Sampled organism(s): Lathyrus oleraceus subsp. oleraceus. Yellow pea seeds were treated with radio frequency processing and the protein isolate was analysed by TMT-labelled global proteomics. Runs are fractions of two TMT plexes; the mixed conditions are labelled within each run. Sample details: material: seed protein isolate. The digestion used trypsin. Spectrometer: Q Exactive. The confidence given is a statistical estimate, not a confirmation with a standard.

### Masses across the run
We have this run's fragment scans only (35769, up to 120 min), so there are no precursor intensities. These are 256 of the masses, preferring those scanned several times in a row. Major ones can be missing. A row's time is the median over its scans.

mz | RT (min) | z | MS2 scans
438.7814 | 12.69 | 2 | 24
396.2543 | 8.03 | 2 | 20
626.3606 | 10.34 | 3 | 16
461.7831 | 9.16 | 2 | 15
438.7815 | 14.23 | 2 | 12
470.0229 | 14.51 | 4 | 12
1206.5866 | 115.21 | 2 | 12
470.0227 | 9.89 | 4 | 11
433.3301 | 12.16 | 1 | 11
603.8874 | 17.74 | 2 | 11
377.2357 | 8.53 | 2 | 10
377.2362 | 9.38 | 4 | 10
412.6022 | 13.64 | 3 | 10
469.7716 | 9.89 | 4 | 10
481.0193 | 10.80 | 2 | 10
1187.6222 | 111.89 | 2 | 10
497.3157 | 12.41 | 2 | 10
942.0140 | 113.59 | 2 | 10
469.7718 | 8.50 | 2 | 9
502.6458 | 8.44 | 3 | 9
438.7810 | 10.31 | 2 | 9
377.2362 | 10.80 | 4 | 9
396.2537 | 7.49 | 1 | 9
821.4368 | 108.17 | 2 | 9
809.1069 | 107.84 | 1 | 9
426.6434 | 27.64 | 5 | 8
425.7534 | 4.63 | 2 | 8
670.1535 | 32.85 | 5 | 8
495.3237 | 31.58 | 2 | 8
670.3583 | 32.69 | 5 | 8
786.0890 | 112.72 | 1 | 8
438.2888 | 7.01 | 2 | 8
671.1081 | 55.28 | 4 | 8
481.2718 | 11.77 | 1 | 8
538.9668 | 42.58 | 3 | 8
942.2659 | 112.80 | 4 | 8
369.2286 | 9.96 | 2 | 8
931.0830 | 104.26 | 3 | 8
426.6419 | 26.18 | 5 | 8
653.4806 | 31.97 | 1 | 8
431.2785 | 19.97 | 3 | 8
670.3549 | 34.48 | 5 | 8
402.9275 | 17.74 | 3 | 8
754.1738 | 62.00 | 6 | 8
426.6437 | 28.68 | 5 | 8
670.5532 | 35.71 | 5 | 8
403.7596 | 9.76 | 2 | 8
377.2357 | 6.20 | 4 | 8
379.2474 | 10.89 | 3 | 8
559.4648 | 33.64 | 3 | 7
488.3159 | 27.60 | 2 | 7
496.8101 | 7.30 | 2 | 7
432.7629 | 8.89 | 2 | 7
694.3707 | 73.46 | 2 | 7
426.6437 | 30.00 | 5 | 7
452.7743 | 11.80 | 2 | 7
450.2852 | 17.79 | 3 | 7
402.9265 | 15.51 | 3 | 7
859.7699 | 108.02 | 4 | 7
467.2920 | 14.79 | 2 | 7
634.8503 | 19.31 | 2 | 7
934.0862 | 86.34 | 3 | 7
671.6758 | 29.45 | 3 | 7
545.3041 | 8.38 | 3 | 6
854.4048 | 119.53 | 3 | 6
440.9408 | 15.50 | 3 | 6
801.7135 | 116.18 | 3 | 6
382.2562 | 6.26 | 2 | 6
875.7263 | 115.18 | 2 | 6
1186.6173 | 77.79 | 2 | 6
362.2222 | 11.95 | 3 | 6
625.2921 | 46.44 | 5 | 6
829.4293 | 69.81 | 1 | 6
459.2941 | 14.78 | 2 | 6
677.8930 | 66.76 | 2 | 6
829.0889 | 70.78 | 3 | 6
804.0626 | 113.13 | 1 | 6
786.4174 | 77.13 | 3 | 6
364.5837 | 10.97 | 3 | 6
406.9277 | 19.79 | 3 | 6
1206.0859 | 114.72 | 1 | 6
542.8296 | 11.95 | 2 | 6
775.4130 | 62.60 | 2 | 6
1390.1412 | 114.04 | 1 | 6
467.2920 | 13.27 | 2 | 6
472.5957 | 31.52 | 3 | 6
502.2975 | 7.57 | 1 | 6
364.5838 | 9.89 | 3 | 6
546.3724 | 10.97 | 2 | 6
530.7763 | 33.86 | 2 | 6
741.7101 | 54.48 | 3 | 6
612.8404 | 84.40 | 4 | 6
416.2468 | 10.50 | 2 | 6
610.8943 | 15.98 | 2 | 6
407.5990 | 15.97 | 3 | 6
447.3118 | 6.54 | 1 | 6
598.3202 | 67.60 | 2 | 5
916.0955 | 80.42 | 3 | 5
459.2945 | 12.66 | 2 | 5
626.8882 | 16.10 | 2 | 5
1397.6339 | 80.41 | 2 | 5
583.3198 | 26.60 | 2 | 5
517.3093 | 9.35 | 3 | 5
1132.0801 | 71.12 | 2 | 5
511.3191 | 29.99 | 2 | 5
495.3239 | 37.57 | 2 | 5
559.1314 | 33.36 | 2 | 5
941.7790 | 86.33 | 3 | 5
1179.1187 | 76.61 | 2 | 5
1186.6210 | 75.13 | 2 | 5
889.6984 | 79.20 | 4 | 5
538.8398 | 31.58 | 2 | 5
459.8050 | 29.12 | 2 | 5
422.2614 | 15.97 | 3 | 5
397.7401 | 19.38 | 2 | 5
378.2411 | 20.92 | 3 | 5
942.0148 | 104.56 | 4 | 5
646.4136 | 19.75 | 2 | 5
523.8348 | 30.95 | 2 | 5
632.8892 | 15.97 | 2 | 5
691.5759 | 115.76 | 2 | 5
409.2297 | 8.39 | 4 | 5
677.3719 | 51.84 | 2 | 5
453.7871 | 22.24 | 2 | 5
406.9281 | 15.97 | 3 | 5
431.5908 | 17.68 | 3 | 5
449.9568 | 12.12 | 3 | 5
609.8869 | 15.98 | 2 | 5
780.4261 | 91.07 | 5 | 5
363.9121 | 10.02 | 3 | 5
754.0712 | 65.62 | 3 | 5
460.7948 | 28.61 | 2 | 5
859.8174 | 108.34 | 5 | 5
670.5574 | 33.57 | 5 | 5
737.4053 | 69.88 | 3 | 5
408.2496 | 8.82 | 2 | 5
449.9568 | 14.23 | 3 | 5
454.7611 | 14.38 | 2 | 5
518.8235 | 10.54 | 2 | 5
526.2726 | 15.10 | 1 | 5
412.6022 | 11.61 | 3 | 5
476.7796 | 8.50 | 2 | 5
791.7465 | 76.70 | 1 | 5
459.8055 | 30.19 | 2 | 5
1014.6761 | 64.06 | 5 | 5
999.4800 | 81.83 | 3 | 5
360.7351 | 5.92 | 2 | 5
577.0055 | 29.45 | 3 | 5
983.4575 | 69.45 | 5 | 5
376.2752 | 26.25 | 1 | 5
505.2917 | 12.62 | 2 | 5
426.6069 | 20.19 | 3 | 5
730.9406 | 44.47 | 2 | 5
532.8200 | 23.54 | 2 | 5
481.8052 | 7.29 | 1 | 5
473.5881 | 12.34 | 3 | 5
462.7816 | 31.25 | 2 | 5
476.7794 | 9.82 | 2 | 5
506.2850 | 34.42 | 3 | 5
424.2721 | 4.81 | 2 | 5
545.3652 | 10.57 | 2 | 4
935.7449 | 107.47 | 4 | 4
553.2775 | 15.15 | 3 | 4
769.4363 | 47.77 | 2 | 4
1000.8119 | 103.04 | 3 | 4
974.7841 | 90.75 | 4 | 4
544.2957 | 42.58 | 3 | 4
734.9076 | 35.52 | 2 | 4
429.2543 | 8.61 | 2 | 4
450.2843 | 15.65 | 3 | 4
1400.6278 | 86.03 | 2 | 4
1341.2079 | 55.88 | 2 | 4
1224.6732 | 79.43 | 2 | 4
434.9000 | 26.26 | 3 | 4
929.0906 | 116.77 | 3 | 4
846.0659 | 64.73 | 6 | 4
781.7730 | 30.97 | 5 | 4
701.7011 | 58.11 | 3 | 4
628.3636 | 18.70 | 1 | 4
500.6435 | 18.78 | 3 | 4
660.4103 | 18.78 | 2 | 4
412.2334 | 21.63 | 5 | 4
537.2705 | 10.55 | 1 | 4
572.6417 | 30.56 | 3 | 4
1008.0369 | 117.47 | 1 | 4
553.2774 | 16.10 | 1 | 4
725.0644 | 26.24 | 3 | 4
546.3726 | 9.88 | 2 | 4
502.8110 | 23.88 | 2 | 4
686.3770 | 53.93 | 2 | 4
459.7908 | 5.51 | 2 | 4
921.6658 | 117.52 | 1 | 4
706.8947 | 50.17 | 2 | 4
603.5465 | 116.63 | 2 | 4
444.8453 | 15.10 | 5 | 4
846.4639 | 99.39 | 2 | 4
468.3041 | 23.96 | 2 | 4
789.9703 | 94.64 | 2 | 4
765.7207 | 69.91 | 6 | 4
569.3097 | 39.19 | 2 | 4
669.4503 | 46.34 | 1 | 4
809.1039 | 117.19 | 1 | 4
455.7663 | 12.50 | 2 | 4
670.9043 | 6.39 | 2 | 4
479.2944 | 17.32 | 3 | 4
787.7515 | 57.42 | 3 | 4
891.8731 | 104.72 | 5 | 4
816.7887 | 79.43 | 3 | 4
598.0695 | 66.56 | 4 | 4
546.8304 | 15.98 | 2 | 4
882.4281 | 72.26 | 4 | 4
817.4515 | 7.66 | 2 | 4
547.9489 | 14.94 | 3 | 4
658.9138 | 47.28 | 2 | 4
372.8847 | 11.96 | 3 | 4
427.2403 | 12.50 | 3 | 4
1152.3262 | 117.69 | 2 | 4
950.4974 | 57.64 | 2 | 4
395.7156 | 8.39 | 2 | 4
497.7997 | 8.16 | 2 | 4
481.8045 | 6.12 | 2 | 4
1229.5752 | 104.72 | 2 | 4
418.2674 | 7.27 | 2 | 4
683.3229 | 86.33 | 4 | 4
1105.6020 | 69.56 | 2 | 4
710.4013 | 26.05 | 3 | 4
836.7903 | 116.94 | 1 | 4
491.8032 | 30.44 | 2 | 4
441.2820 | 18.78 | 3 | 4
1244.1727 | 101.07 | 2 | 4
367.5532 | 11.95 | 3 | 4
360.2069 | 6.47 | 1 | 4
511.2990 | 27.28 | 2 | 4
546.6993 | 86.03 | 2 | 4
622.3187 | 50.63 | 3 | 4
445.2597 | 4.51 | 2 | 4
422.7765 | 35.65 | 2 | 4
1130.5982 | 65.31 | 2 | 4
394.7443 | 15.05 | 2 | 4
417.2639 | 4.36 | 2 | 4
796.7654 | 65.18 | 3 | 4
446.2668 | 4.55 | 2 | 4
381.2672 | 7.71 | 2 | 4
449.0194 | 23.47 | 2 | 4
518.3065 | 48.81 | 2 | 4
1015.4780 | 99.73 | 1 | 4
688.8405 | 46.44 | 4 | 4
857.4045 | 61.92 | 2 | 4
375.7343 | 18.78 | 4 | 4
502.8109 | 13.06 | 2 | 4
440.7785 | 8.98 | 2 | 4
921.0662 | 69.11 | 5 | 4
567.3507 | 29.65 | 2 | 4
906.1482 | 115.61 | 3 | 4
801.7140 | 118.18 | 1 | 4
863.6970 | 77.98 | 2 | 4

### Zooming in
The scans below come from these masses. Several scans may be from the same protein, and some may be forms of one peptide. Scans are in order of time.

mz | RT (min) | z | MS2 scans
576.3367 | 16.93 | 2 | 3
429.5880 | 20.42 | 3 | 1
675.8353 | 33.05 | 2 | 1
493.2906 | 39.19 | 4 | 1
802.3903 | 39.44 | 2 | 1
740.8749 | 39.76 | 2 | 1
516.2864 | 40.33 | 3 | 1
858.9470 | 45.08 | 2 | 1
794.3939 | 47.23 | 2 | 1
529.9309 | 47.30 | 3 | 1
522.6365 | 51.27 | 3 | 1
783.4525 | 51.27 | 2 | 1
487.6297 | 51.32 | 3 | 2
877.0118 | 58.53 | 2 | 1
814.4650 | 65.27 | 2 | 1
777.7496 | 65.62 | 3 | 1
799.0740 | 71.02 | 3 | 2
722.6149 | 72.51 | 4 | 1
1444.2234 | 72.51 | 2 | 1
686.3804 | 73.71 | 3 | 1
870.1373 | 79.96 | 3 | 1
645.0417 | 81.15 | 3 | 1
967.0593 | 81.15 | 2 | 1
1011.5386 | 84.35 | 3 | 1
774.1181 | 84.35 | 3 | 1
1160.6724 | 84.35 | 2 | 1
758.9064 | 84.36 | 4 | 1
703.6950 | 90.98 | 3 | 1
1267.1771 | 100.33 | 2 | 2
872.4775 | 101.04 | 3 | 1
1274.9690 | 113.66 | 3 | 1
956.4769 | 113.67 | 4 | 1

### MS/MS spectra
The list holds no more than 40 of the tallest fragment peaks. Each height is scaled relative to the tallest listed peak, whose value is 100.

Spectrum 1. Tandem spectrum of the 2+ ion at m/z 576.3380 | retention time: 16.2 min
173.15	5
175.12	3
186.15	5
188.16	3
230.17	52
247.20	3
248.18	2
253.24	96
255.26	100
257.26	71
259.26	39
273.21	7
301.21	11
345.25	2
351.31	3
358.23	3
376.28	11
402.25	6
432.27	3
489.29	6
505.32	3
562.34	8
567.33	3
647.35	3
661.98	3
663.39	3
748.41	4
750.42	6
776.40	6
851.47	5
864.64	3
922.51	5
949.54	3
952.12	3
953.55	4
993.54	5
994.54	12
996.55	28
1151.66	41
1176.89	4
ID: [+229.1629]-ATSTGEK[+229.1629] [90%]
Peak identities:
  376.28 y1
  505.32 y2
  562.34 y3
  663.39 y4
  750.42 y5
  851.47 y6
  301.21 b1
  402.25 b2
  489.29 b3
  647.35 b5
  776.40 b6
  273.21 a1
  748.41 a6
  567.33 precursor-H2O^2+
  1151.66 precursor
  230.17 whole tag

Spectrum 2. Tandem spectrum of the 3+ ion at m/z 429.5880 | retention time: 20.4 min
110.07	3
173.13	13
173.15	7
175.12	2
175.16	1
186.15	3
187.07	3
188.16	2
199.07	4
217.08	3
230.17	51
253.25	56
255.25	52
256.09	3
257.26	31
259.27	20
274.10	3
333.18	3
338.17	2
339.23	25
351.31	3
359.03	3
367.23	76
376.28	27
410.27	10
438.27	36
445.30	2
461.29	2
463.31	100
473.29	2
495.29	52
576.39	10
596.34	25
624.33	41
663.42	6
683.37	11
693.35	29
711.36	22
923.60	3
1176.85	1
ID: [+229.1629]-HAGESISK[+229.1629] [99%]
Peak identities:
  376.28 y1
  463.31 y2
  576.39 y3
  663.42 y4
  367.23 b1
  438.27 b2
  495.29 b3
  624.33 b4
  711.36 b5
  445.30 y2-H2O
  693.35 b5-H2O
  339.23 a1
  410.27 a2
  596.34 a4
  683.37 a5
  187.07 int(GE)
  199.07 int(ES-H2O)
  217.08 int(ES)
  256.09 int(GES-H2O)
  274.10 int(GES)
  110.07 imm(H)
  230.17 whole tag

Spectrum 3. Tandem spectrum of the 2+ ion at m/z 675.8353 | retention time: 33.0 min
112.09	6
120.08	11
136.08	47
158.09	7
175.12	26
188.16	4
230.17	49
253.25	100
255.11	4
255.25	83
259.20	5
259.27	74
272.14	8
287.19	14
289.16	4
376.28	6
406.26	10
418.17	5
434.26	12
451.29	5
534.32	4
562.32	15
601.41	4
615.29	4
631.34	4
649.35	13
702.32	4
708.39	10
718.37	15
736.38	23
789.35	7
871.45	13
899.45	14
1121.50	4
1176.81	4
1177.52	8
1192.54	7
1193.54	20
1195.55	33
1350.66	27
ID: [+229.1629]-GFQSSYYNR [99%]
Peak identities:
  175.12 y1
  289.16 y2
  615.29 y4
  702.32 y5
  789.35 y6
  287.19 b1
  434.26 b2
  562.32 b3
  649.35 b4
  736.38 b5
  899.45 b6
  158.09 y1-NH3
  272.14 y2-NH3
  631.34 b4-H2O
  718.37 b5-H2O
  259.20 a1
  406.26 a2
  534.32 a3
  708.39 a5
  871.45 a6
  1350.66 precursor
  112.09 imm(R-NH3)
  120.08 imm(F)
  136.08 imm(Y)
  230.17 whole tag

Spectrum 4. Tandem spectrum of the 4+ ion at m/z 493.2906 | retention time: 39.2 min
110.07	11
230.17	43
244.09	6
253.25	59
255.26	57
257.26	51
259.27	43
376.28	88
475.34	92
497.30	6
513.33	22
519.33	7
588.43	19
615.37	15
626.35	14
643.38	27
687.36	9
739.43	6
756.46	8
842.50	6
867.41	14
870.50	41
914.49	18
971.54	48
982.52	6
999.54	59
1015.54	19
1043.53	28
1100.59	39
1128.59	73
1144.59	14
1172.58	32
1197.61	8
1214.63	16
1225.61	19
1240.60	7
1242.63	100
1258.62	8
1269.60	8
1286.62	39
ID: no peptide assigned

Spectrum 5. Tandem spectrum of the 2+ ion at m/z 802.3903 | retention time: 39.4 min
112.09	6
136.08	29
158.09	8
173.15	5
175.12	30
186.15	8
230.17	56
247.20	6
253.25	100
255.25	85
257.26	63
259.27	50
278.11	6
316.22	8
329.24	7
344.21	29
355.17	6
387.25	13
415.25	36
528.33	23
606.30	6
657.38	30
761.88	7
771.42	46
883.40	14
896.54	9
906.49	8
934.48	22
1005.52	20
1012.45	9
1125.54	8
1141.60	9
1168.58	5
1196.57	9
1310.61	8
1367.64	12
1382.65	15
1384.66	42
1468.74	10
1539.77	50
ID: [+229.1629]-NALENYAYNM[+15.9949]R [99%]
Peak identities:
  175.12 y1
  344.21 b1
  415.25 b2
  528.33 b3
  657.38 b4
  771.42 b5
  934.48 b6
  1005.52 b7
  1168.58 b8
  158.09 y1-NH3
  606.30 y5-CH4SO
  883.40 y7-CH4SO
  1012.45 y8-CH4SO
  1196.57 y10-CH4SO
  316.22 a1
  387.25 a2
  906.49 a6
  112.09 imm(R-NH3)
  136.08 imm(Y)
  230.17 whole tag

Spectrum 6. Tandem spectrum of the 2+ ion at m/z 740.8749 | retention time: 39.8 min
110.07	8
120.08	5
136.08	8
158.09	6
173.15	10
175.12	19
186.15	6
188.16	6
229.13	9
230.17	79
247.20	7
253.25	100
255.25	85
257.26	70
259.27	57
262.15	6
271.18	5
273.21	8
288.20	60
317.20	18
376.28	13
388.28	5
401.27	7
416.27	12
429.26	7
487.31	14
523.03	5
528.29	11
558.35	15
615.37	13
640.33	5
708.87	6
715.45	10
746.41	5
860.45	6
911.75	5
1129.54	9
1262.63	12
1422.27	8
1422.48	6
ID: [+229.1629]-SVAAGMNAM[+15.9949]DLR [99%]
Peak identities:
  175.12 y1
  288.20 y2
  317.20 b1
  416.27 b2
  487.31 b3
  558.35 b4
  615.37 b5
  746.41 b6
  860.45 b7
  158.09 y1-NH3
  271.18 y2-NH3
  1129.54 b10-CH4SO
  388.28 a2
  708.87 precursor-CH4SO^2+
  230.17 whole tag

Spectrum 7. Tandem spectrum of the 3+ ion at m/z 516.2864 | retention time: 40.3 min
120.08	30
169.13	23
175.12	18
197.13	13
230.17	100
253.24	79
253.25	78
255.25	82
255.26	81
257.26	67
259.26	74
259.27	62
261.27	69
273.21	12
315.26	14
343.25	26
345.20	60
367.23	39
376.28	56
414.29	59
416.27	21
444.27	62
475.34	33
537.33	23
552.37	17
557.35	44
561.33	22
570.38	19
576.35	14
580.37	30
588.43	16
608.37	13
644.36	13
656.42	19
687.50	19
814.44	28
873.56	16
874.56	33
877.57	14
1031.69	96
ID: [+229.1629]-IAM[+15.9949]TAPVVTNER [90%]
Peak identities:
  175.12 y1
  814.44 y7
  343.25 b1
  414.29 b2
  561.33 b3
  644.36 b4-H2O
  315.26 a1
  230.17 whole tag

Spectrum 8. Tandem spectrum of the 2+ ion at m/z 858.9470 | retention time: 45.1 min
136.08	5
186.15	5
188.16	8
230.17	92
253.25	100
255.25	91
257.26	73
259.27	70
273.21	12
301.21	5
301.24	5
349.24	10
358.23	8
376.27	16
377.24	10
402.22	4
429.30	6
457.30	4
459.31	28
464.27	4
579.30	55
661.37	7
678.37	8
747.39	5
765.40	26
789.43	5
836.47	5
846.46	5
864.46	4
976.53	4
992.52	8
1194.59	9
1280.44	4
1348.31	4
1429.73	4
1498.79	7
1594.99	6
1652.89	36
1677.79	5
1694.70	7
ID: [+229.1629]-FSDVSVQSDM[+15.9949]K[+229.1629] [99%]
Peak identities:
  376.27 y1
  377.24 b1
  464.27 b2
  579.30 b3
  678.37 b4
  765.40 b5
  864.46 b6
  992.52 b7
  1194.59 b9
  459.31 y2-CH4SO
  661.37 y4-CH4SO
  789.43 y5-CH4SO
  747.39 b5-H2O
  846.46 b6-H2O
  349.24 a1
  836.47 a6
  230.17 whole tag

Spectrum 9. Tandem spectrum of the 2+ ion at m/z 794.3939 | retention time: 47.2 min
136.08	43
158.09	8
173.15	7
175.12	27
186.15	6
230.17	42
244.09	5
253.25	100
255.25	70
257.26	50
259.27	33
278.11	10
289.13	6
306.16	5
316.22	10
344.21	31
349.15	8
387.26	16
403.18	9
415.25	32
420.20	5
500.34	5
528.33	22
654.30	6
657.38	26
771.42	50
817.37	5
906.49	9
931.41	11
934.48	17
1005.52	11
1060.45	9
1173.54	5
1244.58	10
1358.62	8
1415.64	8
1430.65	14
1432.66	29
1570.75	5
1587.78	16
Compared with scan 5, the neutral mass is about 15.99 Da lighter. Shared peaks include scan 5's b1, b2, b3, b4, b5, b6, b7 and y1.
ID: [+229.1629]-NALENYAYNMR [99%]
Peak identities:
  175.12 y1
  306.16 y2
  420.20 y3
  654.30 y5
  817.37 y6
  931.41 y7
  1060.45 y8
  1173.54 y9
  1244.58 y10
  344.21 b1
  415.25 b2
  528.33 b3
  657.38 b4
  771.42 b5
  934.48 b6
  1005.52 b7
  158.09 y1-NH3
  289.13 y2-NH3
  403.18 y3-NH3
  316.22 a1
  387.26 a2
  500.34 a3
  906.49 a6
  1587.78 precursor
  244.09 int(EN)
  278.11 int(NY)
  349.15 int(NYA)
  136.08 imm(Y)
  230.17 whole tag

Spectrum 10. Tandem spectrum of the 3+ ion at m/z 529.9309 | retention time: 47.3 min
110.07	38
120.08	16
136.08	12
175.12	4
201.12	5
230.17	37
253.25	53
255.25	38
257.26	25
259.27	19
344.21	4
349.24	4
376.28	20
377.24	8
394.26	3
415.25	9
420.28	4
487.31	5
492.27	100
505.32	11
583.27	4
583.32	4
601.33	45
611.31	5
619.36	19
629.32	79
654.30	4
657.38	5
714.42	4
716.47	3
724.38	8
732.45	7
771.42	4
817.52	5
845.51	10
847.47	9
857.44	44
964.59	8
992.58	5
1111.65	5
The same neutral mass as scan 9, at another charge and at about the same time. The peaks in common include scan 9's b1, b2, b4, b5, y1 and y5.
ID: [+229.1629]-NALENYAYNMR [90%]
Peak identities:
  175.12 y1
  583.27 y4
  654.30 y5
  344.21 b1
  415.25 b2
  657.38 b4
  771.42 b5
  136.08 imm(Y)
  230.17 whole tag
Probably mixed in: [+229.1629]-FDHIDINEK[+229.1629], charge 3, m/z 530.30; its peaks: y1 376.28, b2 492.27, y2 505.32, y3 619.36, b3 629.32, y4 732.45, y5 847.47, b5 857.44

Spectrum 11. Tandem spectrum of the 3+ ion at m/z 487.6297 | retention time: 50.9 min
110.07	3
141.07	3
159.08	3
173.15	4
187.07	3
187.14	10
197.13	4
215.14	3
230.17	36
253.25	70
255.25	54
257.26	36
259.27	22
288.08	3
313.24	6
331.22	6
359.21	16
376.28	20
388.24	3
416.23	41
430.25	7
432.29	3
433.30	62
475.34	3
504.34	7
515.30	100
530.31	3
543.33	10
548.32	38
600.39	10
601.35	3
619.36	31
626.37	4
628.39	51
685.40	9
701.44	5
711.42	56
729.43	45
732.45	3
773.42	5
ID: [+229.1629]-EGVITIADGK[+229.1629] [99%]
Peak identities:
  376.28 y1
  433.30 y2
  548.32 y3
  619.36 y4
  732.45 y5
  359.21 b1
  416.23 b2
  515.30 b3
  628.39 b4
  729.43 b5
  530.31 y3-H2O
  601.35 y4-H2O
  711.42 b5-H2O
  331.22 a1
  388.24 a2
  600.39 a4
  701.44 a5
  159.08 int(AD-CO)
  187.07 int(AD)
  187.14 int(IT-CO)
  197.13 int(IT-H2O)
  215.14 int(IT)
  230.17 whole tag

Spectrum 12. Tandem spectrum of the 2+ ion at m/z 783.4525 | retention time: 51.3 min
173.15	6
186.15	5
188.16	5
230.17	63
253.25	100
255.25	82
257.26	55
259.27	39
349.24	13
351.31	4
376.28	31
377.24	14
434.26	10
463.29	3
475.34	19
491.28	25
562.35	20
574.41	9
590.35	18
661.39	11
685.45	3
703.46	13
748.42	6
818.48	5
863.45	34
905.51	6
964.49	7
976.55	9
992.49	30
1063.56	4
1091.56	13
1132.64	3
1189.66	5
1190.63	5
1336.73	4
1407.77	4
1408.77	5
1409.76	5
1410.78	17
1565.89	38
ID: [+229.1629]-FGGVASDEVVK[+229.1629] [99%]
Peak identities:
  376.28 y1
  475.34 y2
  574.41 y3
  703.46 y4
  818.48 y5
  905.51 y6
  976.55 y7
  1132.64 y9
  1189.66 y10
  377.24 b1
  434.26 b2
  491.28 b3
  590.35 b4
  661.39 b5
  748.42 b6
  863.45 b7
  992.49 b8
  1091.56 b9
  1190.63 b10
  685.45 y4-H2O
  349.24 a1
  463.29 a3
  562.35 a4
  964.49 a8
  1063.56 a9
  1565.89 precursor
  230.17 whole tag

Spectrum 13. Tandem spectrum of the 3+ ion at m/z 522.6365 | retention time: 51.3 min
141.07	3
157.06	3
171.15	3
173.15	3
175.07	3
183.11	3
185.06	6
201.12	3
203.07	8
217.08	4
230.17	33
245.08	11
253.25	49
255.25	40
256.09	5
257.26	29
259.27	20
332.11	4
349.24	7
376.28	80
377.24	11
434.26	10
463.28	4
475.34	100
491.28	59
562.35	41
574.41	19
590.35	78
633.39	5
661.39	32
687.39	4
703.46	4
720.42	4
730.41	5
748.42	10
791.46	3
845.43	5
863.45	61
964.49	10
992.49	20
The same neutral mass as scan 12, at another charge and at about the same time. Shared peaks include scan 12's b5, b6, b7, b8, y1, y2, y3 and y4.
ID: [+229.1629]-FGGVASDEVVK[+229.1629] [99%]
Peak identities:
  376.28 y1
  475.34 y2
  574.41 y3
  703.46 y4
  377.24 b1
  434.26 b2
  491.28 b3
  590.35 b4
  661.39 b5
  748.42 b6
  863.45 b7
  992.49 b8
  730.41 b6-H2O
  845.43 b7-H2O
  349.24 a1
  463.28 a3
  562.35 a4
  633.39 a5
  720.42 a6
  964.49 a8
  175.07 int(SD-CO)
  185.06 int(SD-H2O)
  203.07 int(SD)
  217.08 int(DE-CO)
  245.08 int(DE)
  332.11 int(SDE)
  230.17 whole tag

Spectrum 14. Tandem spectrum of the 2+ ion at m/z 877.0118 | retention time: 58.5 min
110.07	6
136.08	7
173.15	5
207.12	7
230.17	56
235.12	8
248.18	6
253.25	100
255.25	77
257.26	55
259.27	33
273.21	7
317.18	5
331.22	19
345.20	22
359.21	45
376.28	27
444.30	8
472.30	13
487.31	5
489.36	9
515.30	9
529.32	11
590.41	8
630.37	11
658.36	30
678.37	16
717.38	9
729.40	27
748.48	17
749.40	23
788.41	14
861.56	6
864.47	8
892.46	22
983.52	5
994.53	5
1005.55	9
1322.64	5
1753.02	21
ID: [+229.1629]-EIGEAYLGTTIK[+229.1629] [99%]
Peak identities:
  376.28 y1
  489.36 y2
  590.41 y3
  748.48 y5
  861.56 y6
  359.21 b1
  472.30 b2
  529.32 b3
  658.36 b4
  729.40 b5
  892.46 b6
  1005.55 b7
  331.22 a1
  444.30 a2
  630.37 a4
  864.47 a6
  1753.02 precursor
  136.08 imm(Y)
  230.17 whole tag

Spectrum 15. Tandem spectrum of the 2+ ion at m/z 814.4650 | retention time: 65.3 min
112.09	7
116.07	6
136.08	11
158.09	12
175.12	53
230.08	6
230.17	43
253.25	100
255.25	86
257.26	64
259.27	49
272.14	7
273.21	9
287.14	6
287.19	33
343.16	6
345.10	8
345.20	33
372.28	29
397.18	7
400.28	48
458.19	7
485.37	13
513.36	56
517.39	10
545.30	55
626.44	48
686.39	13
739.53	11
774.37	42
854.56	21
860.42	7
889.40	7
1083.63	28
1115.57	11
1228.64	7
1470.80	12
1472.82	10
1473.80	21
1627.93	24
ID: [+229.1629]-GLLLLDNDIQER [99%]
Peak identities:
  175.12 y1
  545.30 y4
  774.37 y6
  889.40 y7
  1115.57 y9
  1228.64 y10
  287.19 b1
  400.28 b2
  513.36 b3
  626.44 b4
  739.53 b5
  854.56 b6
  1083.63 b8
  158.09 y1-NH3
  287.14 y2-NH3
  372.28 a2
  485.37 a3
  230.08 int(DN)
  343.16 int(LDN)
  345.10 int(DND)
  458.19 int(LDND)
  112.09 imm(R-NH3)
  230.17 whole tag

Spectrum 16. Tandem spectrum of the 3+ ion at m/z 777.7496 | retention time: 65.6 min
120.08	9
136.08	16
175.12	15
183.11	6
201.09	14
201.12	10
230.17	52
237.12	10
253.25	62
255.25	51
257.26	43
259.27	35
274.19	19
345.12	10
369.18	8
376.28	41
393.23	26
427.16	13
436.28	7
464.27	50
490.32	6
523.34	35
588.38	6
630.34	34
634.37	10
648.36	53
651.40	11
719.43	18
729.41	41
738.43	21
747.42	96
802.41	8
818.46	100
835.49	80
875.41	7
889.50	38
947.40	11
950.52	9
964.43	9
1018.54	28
ID: [+229.1629]-YAPSVAAEVTYDPSQFK[+229.1629] [99%]
Peak identities:
  376.28 y1
  523.34 y2
  651.40 y3
  738.43 y4
  835.49 y5
  950.52 y6
  393.23 b1
  464.27 b2
  648.36 b4
  747.42 b5
  818.46 b6
  889.50 b7
  1018.54 b8
  634.37 y3-NH3
  630.34 b4-H2O
  729.41 b5-H2O
  436.28 a2
  719.43 a5
  183.11 int(VT-H2O)
  201.09 int(AE)
  201.12 int(VT)
  120.08 imm(F)
  136.08 imm(Y)
  230.17 whole tag

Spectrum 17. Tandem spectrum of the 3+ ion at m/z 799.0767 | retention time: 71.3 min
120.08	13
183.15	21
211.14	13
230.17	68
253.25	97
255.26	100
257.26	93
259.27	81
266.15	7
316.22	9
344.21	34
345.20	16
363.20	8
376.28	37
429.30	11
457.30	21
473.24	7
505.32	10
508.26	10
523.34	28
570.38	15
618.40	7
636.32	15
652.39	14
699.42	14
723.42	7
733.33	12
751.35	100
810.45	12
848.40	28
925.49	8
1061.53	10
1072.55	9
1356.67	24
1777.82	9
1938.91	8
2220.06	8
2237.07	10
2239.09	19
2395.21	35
ID: [+229.1629]-DYQDPPPAPLFDSAEFK[+229.1629] [99%]
Peak identities:
  376.28 y1
  523.34 y2
  652.39 y3
  723.42 y4
  810.45 y5
  925.49 y6
  1072.55 y7
  345.20 b1
  508.26 b2
  636.32 b3
  751.35 b4
  848.40 b5
  733.33 b4-H2O
  2395.21 precursor
  266.15 int(PPA)
  363.20 int(PPPA)
  473.24 int(PLFD)
  120.08 imm(F)
  230.17 whole tag

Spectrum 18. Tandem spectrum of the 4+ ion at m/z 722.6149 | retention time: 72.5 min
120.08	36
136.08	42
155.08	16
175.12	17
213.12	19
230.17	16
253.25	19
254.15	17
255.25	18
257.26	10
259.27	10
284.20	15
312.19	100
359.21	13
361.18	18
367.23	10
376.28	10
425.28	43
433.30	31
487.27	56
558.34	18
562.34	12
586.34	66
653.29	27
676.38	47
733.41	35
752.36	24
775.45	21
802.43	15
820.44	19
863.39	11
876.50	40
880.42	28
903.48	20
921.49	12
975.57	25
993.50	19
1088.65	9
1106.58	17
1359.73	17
ID: [+229.1629]-EQVFSTYSDNQPGVLIQVYEGER [99%]
Peak identities:
  175.12 y1
  361.18 y3
  653.29 y5
  752.36 y6
  880.42 y7
  993.50 y8
  1106.58 y9
  1359.73 y12
  359.21 b1
  487.27 b2
  586.34 b3
  733.41 b4
  820.44 b5
  921.49 b6
  863.39 y7-NH3
  802.43 b5-H2O
  903.48 b6-H2O
  558.34 a3
  155.08 int(PG)
  254.15 int(PGV)
  367.23 int(PGVL)
  120.08 imm(F)
  136.08 imm(Y)
  230.17 whole tag

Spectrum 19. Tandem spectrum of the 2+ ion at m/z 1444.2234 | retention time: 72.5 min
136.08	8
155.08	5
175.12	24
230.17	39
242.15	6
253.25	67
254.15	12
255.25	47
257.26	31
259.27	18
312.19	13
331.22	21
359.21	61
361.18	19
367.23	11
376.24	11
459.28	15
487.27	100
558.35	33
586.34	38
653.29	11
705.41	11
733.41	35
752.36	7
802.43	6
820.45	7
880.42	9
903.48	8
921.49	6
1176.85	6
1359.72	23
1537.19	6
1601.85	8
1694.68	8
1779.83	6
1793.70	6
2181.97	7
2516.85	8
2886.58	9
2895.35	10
Same neutral mass as scan 18, in a different charge state and at about the same time. The peaks in common include scan 18's b5, b6, y1, y3, y5, y6, y7 and y12.
ID: [+229.1629]-EQVFSTYSDNQPGVLIQVYEGER [99%]
Peak identities:
  175.12 y1
  361.18 y3
  653.29 y5
  752.36 y6
  880.42 y7
  1359.72 y12
  359.21 b1
  487.27 b2
  586.34 b3
  733.41 b4
  820.45 b5
  921.49 b6
  802.43 b5-H2O
  903.48 b6-H2O
  331.22 a1
  459.28 a2
  558.35 a3
  705.41 a4
  155.08 int(PG)
  242.15 int(IQ)
  254.15 int(PGV)
  367.23 int(PGVL)
  136.08 imm(Y)
  230.17 whole tag

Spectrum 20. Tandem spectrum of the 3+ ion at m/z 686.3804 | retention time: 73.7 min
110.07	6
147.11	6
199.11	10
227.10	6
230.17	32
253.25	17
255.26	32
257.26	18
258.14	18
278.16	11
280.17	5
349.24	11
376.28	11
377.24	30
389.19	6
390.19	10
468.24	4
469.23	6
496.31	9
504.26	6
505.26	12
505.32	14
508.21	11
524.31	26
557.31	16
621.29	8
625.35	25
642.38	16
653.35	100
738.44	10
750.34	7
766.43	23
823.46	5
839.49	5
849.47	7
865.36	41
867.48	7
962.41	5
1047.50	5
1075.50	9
ID: [+229.1629]-C[+45.9877]ELEDPLIIIHEK[+229.1629] picked at isotope +1 [90%]
Peak identities:
  376.28 y1
  505.32 y2
  642.38 y3
  839.49 y12^2+
  508.21 b2
  621.29 b3
  750.34 b4
  865.36 b5
  962.41 b6
  1075.50 b7
  625.35 y3-NH3
  738.44 y4-NH3
  1047.50 a7
  110.07 imm(H)
  230.17 whole tag

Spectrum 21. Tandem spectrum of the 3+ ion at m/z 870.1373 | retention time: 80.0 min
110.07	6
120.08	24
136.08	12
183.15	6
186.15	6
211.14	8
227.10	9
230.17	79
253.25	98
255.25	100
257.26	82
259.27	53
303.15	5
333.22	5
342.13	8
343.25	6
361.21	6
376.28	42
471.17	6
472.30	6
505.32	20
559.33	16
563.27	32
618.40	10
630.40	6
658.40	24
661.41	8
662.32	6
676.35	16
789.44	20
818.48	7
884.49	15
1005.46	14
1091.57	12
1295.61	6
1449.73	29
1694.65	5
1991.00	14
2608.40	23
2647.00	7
ID: [+229.1629]-MSDLLYRPEDEVLAELEK[+229.1629] [99%]
Peak identities:
  376.28 y1
  505.32 y2
  618.40 y3
  818.48 y5
  361.21 b1
  563.27 b3
  676.35 b4
  789.44 b5
  1449.73 b10
  1991.00 b15
  1091.57 b7-NH3
  333.22 a1
  2608.40 precursor
  342.13 int(PED)
  471.17 int(PEDE)
  136.08 imm(Y)
  230.17 whole tag

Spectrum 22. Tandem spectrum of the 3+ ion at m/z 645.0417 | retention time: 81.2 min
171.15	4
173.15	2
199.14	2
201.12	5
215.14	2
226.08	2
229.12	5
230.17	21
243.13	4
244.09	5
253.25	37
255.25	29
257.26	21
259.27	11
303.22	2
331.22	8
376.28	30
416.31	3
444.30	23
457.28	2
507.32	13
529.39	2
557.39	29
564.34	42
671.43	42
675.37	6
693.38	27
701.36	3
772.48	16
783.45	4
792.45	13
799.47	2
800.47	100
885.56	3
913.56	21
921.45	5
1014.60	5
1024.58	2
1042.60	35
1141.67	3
ID: [+229.1629]-TLLNELEVVEGMK[+229.1629] [99%]
Peak identities:
  376.28 y1
  507.32 y2
  564.34 y3
  693.38 y4
  792.45 y5
  331.22 b1
  444.30 b2
  557.39 b3
  671.43 b4
  800.47 b5
  913.56 b6
  1042.60 b7
  1141.67 b8
  675.37 y4-H2O
  783.45 b5-NH3
  1024.58 b7-H2O
  303.22 a1
  416.31 a2
  529.39 a3
  772.48 a5
  885.56 a6
  1014.60 a7
  171.15 int(VV-CO)
  199.14 int(VV)
  201.12 int(EV-CO)
  215.14 int(EL-CO)
  226.08 int(NE-H2O)
  229.12 int(EV)
  243.13 int(EL)
  244.09 int(NE)
  230.17 whole tag

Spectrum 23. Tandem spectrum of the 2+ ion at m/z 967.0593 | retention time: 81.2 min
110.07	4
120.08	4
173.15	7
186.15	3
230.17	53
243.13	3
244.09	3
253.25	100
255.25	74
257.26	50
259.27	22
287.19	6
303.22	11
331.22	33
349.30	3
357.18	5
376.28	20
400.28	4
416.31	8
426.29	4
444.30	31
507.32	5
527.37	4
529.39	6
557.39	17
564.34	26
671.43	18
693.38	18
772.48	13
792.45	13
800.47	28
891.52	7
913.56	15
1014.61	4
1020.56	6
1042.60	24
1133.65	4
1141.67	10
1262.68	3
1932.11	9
Same neutral mass as scan 22, at another charge and at about the same time. Shared peaks include scan 22's b6, b7, b8, y1, y2, y3, y4 and y5.
ID: [+229.1629]-TLLNELEVVEGMK[+229.1629] [99%]
Peak identities:
  376.28 y1
  507.32 y2
  564.34 y3
  693.38 y4
  792.45 y5
  891.52 y6
  1020.56 y7
  1133.65 y8
  1262.68 y9
  331.22 b1
  444.30 b2
  557.39 b3
  671.43 b4
  800.47 b5
  913.56 b6
  1042.60 b7
  1141.67 b8
  426.29 b2-H2O
  303.22 a1
  416.31 a2
  529.39 a3
  772.48 a5
  243.13 int(EL)
  244.09 int(NE)
  357.18 int(LNE)
  230.17 whole tag

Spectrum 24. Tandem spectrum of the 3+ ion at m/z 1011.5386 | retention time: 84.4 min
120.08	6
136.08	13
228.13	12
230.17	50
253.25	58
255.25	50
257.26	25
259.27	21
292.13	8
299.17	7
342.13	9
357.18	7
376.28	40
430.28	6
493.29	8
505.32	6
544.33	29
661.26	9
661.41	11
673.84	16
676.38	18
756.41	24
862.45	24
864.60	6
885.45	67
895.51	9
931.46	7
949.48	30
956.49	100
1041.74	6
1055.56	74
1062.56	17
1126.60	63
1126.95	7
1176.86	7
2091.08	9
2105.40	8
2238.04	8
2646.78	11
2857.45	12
ID: [+229.1629]-SINPDEAVAYGAAVQAAILSGEGNEK[+229.1629] [99%]
Peak identities:
  376.28 y1
  505.32 y2
  676.38 y4
  862.45 y6
  949.48 y7
  1062.56 y8
  430.28 b2
  544.33 b3
  756.41 b5
  885.45 b6
  956.49 b7
  1055.56 b8
  1126.60 b9
  931.46 y7-H2O
  228.13 int(IN)
  292.13 int(AYG)
  299.17 int(AVQ)
  342.13 int(PDE)
  136.08 imm(Y)
  230.17 whole tag

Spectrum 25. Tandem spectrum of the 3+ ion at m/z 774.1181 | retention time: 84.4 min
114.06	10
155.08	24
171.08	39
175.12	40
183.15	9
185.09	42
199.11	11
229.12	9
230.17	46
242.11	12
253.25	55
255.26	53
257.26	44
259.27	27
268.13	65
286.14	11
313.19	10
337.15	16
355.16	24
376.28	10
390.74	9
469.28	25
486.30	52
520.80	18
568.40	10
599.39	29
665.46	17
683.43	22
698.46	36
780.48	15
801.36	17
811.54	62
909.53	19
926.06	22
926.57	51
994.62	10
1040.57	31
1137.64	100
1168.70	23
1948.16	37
ID: [+42.0106]-TAASPPLK[+229.1629]DELDIVIPTIR [99%]
Peak identities:
  175.12 y1
  486.30 y4
  599.39 y5
  698.46 y6
  811.54 y7
  926.57 y8
  1168.70 y10
  926.06 y14^2+
  1948.16 y15
  286.14 b3
  469.28 y4-NH3
  268.13 b3-H2O
  355.16 b4-H2O
  185.09 int(SP)
  199.11 int(PT)
  229.12 int(LD)
  568.40 int(PLK[+229.1629])
  665.46 int(PPLK[+229.1629])
  683.43 int(PLK[+229.1629]D)
  780.48 int(PPLK[+229.1629]D)
  909.53 int(PPLK[+229.1629]DE)
  230.17 whole tag

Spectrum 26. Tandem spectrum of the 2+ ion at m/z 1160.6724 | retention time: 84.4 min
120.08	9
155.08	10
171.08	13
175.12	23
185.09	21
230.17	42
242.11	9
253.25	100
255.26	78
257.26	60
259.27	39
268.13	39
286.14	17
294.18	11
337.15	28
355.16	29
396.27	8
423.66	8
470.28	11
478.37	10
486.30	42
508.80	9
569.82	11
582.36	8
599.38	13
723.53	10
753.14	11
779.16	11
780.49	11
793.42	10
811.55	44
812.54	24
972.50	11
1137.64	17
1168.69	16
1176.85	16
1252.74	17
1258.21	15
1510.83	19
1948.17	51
Same neutral mass as scan 25, at another charge and at about the same time. Shared peaks include that scan's b3, y1, y4, y5, y7, y10 and y15.
ID: [+42.0106]-TAASPPLK[+229.1629]DELDIVIPTIR [90%]
Peak identities:
  175.12 y1
  486.30 y4
  599.38 y5
  811.55 y7
  1168.69 y10
  1948.17 y15
  286.14 b3
  582.36 y5-NH3
  268.13 b3-H2O
  355.16 b4-H2O
  780.49 int(PPLK[+229.1629]D)
  230.17 whole tag

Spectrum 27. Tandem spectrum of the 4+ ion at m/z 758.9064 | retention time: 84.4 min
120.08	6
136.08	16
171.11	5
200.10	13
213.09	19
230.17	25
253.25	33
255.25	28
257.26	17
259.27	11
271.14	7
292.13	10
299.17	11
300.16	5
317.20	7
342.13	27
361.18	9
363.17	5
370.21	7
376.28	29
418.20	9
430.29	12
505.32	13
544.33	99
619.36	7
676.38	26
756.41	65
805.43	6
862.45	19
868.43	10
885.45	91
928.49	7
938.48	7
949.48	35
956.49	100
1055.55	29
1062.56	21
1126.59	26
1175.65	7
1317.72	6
Same neutral mass as scan 24, at another charge and at about the same time. Recurring here: that scan's b8, b9, y1, y2, y4, y6, y7 and y8.
ID: [+229.1629]-SINPDEAVAYGAAVQAAILSGEGNEK[+229.1629] [99%]
Peak identities:
  376.28 y1
  505.32 y2
  619.36 y3
  676.38 y4
  805.43 y5
  862.45 y6
  949.48 y7
  1062.56 y8
  1175.65 y9
  1317.72 y11
  317.20 b1
  430.29 b2
  544.33 b3
  756.41 b5
  885.45 b6
  956.49 b7
  1055.55 b8
  1126.59 b9
  868.43 b6-NH3
  938.48 b7-H2O
  928.49 a7
  171.11 int(AV)
  200.10 int(QA)
  213.09 int(PD)
  271.14 int(QAA)
  292.13 int(AYG)
  299.17 int(AVQ)
  300.16 int(EAV)
  342.13 int(PDE)
  363.17 int(AYGA)
  136.08 imm(Y)
  230.17 whole tag

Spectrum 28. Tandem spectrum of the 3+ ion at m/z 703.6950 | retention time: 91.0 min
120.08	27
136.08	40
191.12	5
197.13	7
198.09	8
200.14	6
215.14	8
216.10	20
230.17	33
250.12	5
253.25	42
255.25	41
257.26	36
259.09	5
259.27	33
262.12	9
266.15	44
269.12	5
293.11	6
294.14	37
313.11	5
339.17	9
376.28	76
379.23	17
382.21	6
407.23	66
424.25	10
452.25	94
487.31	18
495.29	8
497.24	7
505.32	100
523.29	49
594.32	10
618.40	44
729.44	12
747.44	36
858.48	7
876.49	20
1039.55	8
ID: [+229.1629]-EATDIPETM[+15.9949]EELEK[+229.1629] [90%]
Peak identities:
  376.28 y1
  505.32 y2
  618.40 y3
  747.44 y4
  876.49 y5
  487.31 y2-H2O
  729.44 y4-H2O
  858.48 y5-H2O
  230.17 whole tag

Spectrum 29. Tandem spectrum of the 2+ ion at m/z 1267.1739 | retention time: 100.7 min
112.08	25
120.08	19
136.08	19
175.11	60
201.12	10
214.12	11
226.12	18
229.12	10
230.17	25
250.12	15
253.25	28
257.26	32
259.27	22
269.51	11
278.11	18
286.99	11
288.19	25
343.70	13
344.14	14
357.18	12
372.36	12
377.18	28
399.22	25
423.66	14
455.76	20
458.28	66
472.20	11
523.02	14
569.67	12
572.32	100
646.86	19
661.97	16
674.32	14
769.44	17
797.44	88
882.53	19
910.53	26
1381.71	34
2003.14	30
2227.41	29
ID: unknown

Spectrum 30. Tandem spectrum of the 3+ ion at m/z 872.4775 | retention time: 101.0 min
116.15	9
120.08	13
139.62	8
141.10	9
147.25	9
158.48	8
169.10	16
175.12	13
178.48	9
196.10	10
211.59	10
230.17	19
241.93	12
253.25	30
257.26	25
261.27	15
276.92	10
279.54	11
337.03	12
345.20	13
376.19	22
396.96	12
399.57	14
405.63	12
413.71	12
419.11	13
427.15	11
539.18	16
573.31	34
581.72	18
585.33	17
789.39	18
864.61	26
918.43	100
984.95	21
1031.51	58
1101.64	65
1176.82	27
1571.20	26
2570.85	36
ID: [+229.1629]-DLDSEELLEQLPALQQLLYR [90%]
Peak identities:
  175.12 y1
  1101.64 y9
  345.20 b1
  573.31 b3
  789.39 b5
  918.43 b6
  1031.51 b7
  230.17 whole tag

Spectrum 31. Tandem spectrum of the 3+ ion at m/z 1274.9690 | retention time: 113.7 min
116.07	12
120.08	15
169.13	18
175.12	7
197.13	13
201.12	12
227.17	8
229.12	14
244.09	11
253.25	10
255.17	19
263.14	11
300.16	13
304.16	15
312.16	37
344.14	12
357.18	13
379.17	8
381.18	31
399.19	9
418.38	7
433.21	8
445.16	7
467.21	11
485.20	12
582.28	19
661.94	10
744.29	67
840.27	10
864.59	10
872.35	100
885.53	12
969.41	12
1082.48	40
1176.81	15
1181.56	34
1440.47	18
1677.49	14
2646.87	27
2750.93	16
ID: [+229.1629]-C[+45.9877]YSDQPLVIQGAGAGNDTTAAGVLADIVDIQDLFP [60%]
Peak identities:
  116.07 y1
  263.14 y2
  379.17 b1
  744.29 b4
  872.35 b5
  969.41 b6
  1082.48 b7
  1181.56 b8
  201.12 int(DI-CO)
  229.12 int(DI)
  244.09 int(DQ)
  300.16 int(LAD)
  357.18 int(DIQ)
  120.08 imm(F)

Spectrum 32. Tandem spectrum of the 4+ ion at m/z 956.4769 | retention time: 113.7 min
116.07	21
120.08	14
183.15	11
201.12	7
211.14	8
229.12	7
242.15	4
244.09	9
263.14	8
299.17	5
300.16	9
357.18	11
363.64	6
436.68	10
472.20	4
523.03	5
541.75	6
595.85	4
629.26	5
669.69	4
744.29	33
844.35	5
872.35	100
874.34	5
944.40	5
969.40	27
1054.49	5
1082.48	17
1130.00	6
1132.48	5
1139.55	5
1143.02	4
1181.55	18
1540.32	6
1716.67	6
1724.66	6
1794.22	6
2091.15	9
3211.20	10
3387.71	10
ID: [+229.1629]-C[+45.9877]YSDQPLVIQGAGAGNDTTAAGVLADIVDIQDLFP [60%]
Peak identities:
  116.07 y1
  263.14 y2
  629.26 b3
  744.29 b4
  872.35 b5
  969.40 b6
  1082.48 b7
  1181.55 b8
  844.35 a5
  1054.49 a7
  183.15 int(PL-CO)
  201.12 int(DI-CO)
  211.14 int(PL)
  229.12 int(DI)
  242.15 int(IQ)
  244.09 int(DQ)
  299.17 int(IQG)
  300.16 int(LAD)
  357.18 int(DIQ)
  472.20 int(DIQD)
  120.08 imm(F)

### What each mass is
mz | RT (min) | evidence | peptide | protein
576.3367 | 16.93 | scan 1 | [+229.1629]-ATSTGEK[+229.1629] | Heat shock cognate 70 kDa protein 2 (A0A9D4VXS2)
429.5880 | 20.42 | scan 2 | [+229.1629]-HAGESISK[+229.1629] | Homoserine dehydrogenase (A0A9D4WQ07)
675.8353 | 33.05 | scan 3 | [+229.1629]-GFQSSYYNR | PIP2-2
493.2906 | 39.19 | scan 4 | not assigned | -
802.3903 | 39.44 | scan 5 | [+229.1629]-NALENYAYNM[+15.9949]R | Heat shock cognate 70 kDa protein 2 (A0A9D4VXS2)
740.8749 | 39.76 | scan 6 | [+229.1629]-SVAAGMNAM[+15.9949]DLR | Chaperonin CPN60-2, mitochondrial (A0A9D5ABC0)
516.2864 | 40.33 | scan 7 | [+229.1629]-IAM[+15.9949]TAPVVTNER | SOUL heme-binding family protein (A0A9D4VYD1)
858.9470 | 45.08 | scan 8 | [+229.1629]-FSDVSVQSDM[+15.9949]K[+229.1629] | Heat shock cognate 70 kDa protein 2 (A0A9D4VXS2)
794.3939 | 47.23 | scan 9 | [+229.1629]-NALENYAYNMR | Heat shock cognate 70 kDa protein 2 (A0A9D4VXS2)
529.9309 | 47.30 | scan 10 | [+229.1629]-NALENYAYNMR | Heat shock cognate 70 kDa protein 2 (A0A9D4VXS2)
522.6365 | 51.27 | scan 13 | [+229.1629]-FGGVASDEVVK[+229.1629] | SOUL heme-binding family protein (A0A9D4VYD1)
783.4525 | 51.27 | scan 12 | [+229.1629]-FGGVASDEVVK[+229.1629] | SOUL heme-binding family protein (A0A9D4VYD1)
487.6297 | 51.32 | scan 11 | [+229.1629]-EGVITIADGK[+229.1629] | Chaperonin CPN60-2, mitochondrial (A0A9D5ABC0)
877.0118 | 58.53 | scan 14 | [+229.1629]-EIGEAYLGTTIK[+229.1629] | Heat shock cognate 70 kDa protein 2 (A0A9D4VXS2)
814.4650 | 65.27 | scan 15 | [+229.1629]-GLLLLDNDIQER | Homoserine dehydrogenase (A0A9D4WQ07)
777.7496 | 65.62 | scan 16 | [+229.1629]-YAPSVAAEVTYDPSQFK[+229.1629] | SOUL heme-binding family protein (A0A9D4VYD1)
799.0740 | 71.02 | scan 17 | [+229.1629]-DYQDPPPAPLFDSAEFK[+229.1629] | PIP2-2
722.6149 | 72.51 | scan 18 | [+229.1629]-EQVFSTYSDNQPGVLIQVYEGER | Heat shock cognate 70 kDa protein 2 (A0A9D4VXS2)
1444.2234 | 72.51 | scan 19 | [+229.1629]-EQVFSTYSDNQPGVLIQVYEGER | Heat shock cognate 70 kDa protein 2 (A0A9D4VXS2)
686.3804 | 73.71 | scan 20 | [+229.1629]-C[+45.9877]ELEDPLIIIHEK[+229.1629] picked at isotope +1 | Chaperonin CPN60-2, mitochondrial (A0A9D5ABC0)
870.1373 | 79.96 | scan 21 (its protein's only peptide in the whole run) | [+229.1629]-MSDLLYRPEDEVLAELEK[+229.1629] | FVE (rests on one peptide)
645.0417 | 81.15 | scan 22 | [+229.1629]-TLLNELEVVEGMK[+229.1629] | Chaperonin CPN60-2, mitochondrial (A0A9D5ABC0)
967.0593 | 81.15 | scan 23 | [+229.1629]-TLLNELEVVEGMK[+229.1629] | Chaperonin CPN60-2, mitochondrial (A0A9D5ABC0)
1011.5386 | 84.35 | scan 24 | [+229.1629]-SINPDEAVAYGAAVQAAILSGEGNEK[+229.1629] | Heat shock cognate 70 kDa protein 2 (A0A9D4VXS2)
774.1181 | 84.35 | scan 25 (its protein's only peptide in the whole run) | [+42.0106]-TAASPPLK[+229.1629]DELDIVIPTIR | UDP-arabinopyranose mutase (A0A9D5BFI9) (rests on one peptide)
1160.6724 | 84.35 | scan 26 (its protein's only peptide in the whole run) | [+42.0106]-TAASPPLK[+229.1629]DELDIVIPTIR | UDP-arabinopyranose mutase (A0A9D5BFI9) (rests on one peptide)
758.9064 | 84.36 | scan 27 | [+229.1629]-SINPDEAVAYGAAVQAAILSGEGNEK[+229.1629] | Heat shock cognate 70 kDa protein 2 (A0A9D4VXS2)
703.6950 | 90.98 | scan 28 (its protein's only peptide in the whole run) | [+229.1629]-EATDIPETM[+15.9949]EELEK[+229.1629] | NADH dehydrogenase (Ubiquinone) complex I, assembly factor 6 (A0A9D4YJ02) (rests on one peptide)
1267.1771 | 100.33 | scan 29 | not assigned | -
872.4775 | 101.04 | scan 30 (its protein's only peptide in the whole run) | [+229.1629]-DLDSEELLEQLPALQQLLYR | ENTH domain-containing protein (A0A9D4ZWP8) (rests on one peptide)
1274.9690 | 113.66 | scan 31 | [+229.1629]-C[+45.9877]YSDQPLVIQGAGAGNDTTAAGVLADIVDIQDLFP (uncertain) | Homoserine dehydrogenase (A0A9D4WQ07), if the peptide is right
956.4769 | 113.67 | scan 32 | [+229.1629]-C[+45.9877]YSDQPLVIQGAGAGNDTTAAGVLADIVDIQDLFP (uncertain) | Homoserine dehydrogenase (A0A9D4WQ07), if the peptide is right

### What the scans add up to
- Scans 1, 5, 8, 9, 10, 14, 18, 19, 24 and 27: 6 peptides of Heat shock cognate 70 kDa protein 2 (KIW84_075943, A0A9D4VXS2). These scans cover residues 81-91, 133-144, 193-199, 368-393, 431-453 and 546-556 of its 649 residues.
- Scans 2 and 15: 2 peptides of Homoserine dehydrogenase (KIW84_053268, A0A9D4WQ07). These scans cover residues 71-78 and 327-338 of its 423 residues. Scans 31 and 32 may belong here too.
- Scans 3 and 17: 2 peptides of Aquaporin PIP2-7 (PIP2-2, W0M6C5). These scans cover residues 18-34 and 147-155 of its 287 residues.
- Scans 6, 11, 20, 22 and 23: 4 peptides of Chaperonin CPN60-2, mitochondrial (KIW84_064624, A0A9D5ABC0). These scans cover residues 137-148, 203-225 and 244-256 of its 579 residues.
- Scans 7, 12, 13 and 16: 3 peptides of SOUL heme-binding family protein (KIW84_076631, A0A9D4VYD1). These scans cover residues 59-75, 118-129 and 172-182 of its 227 residues.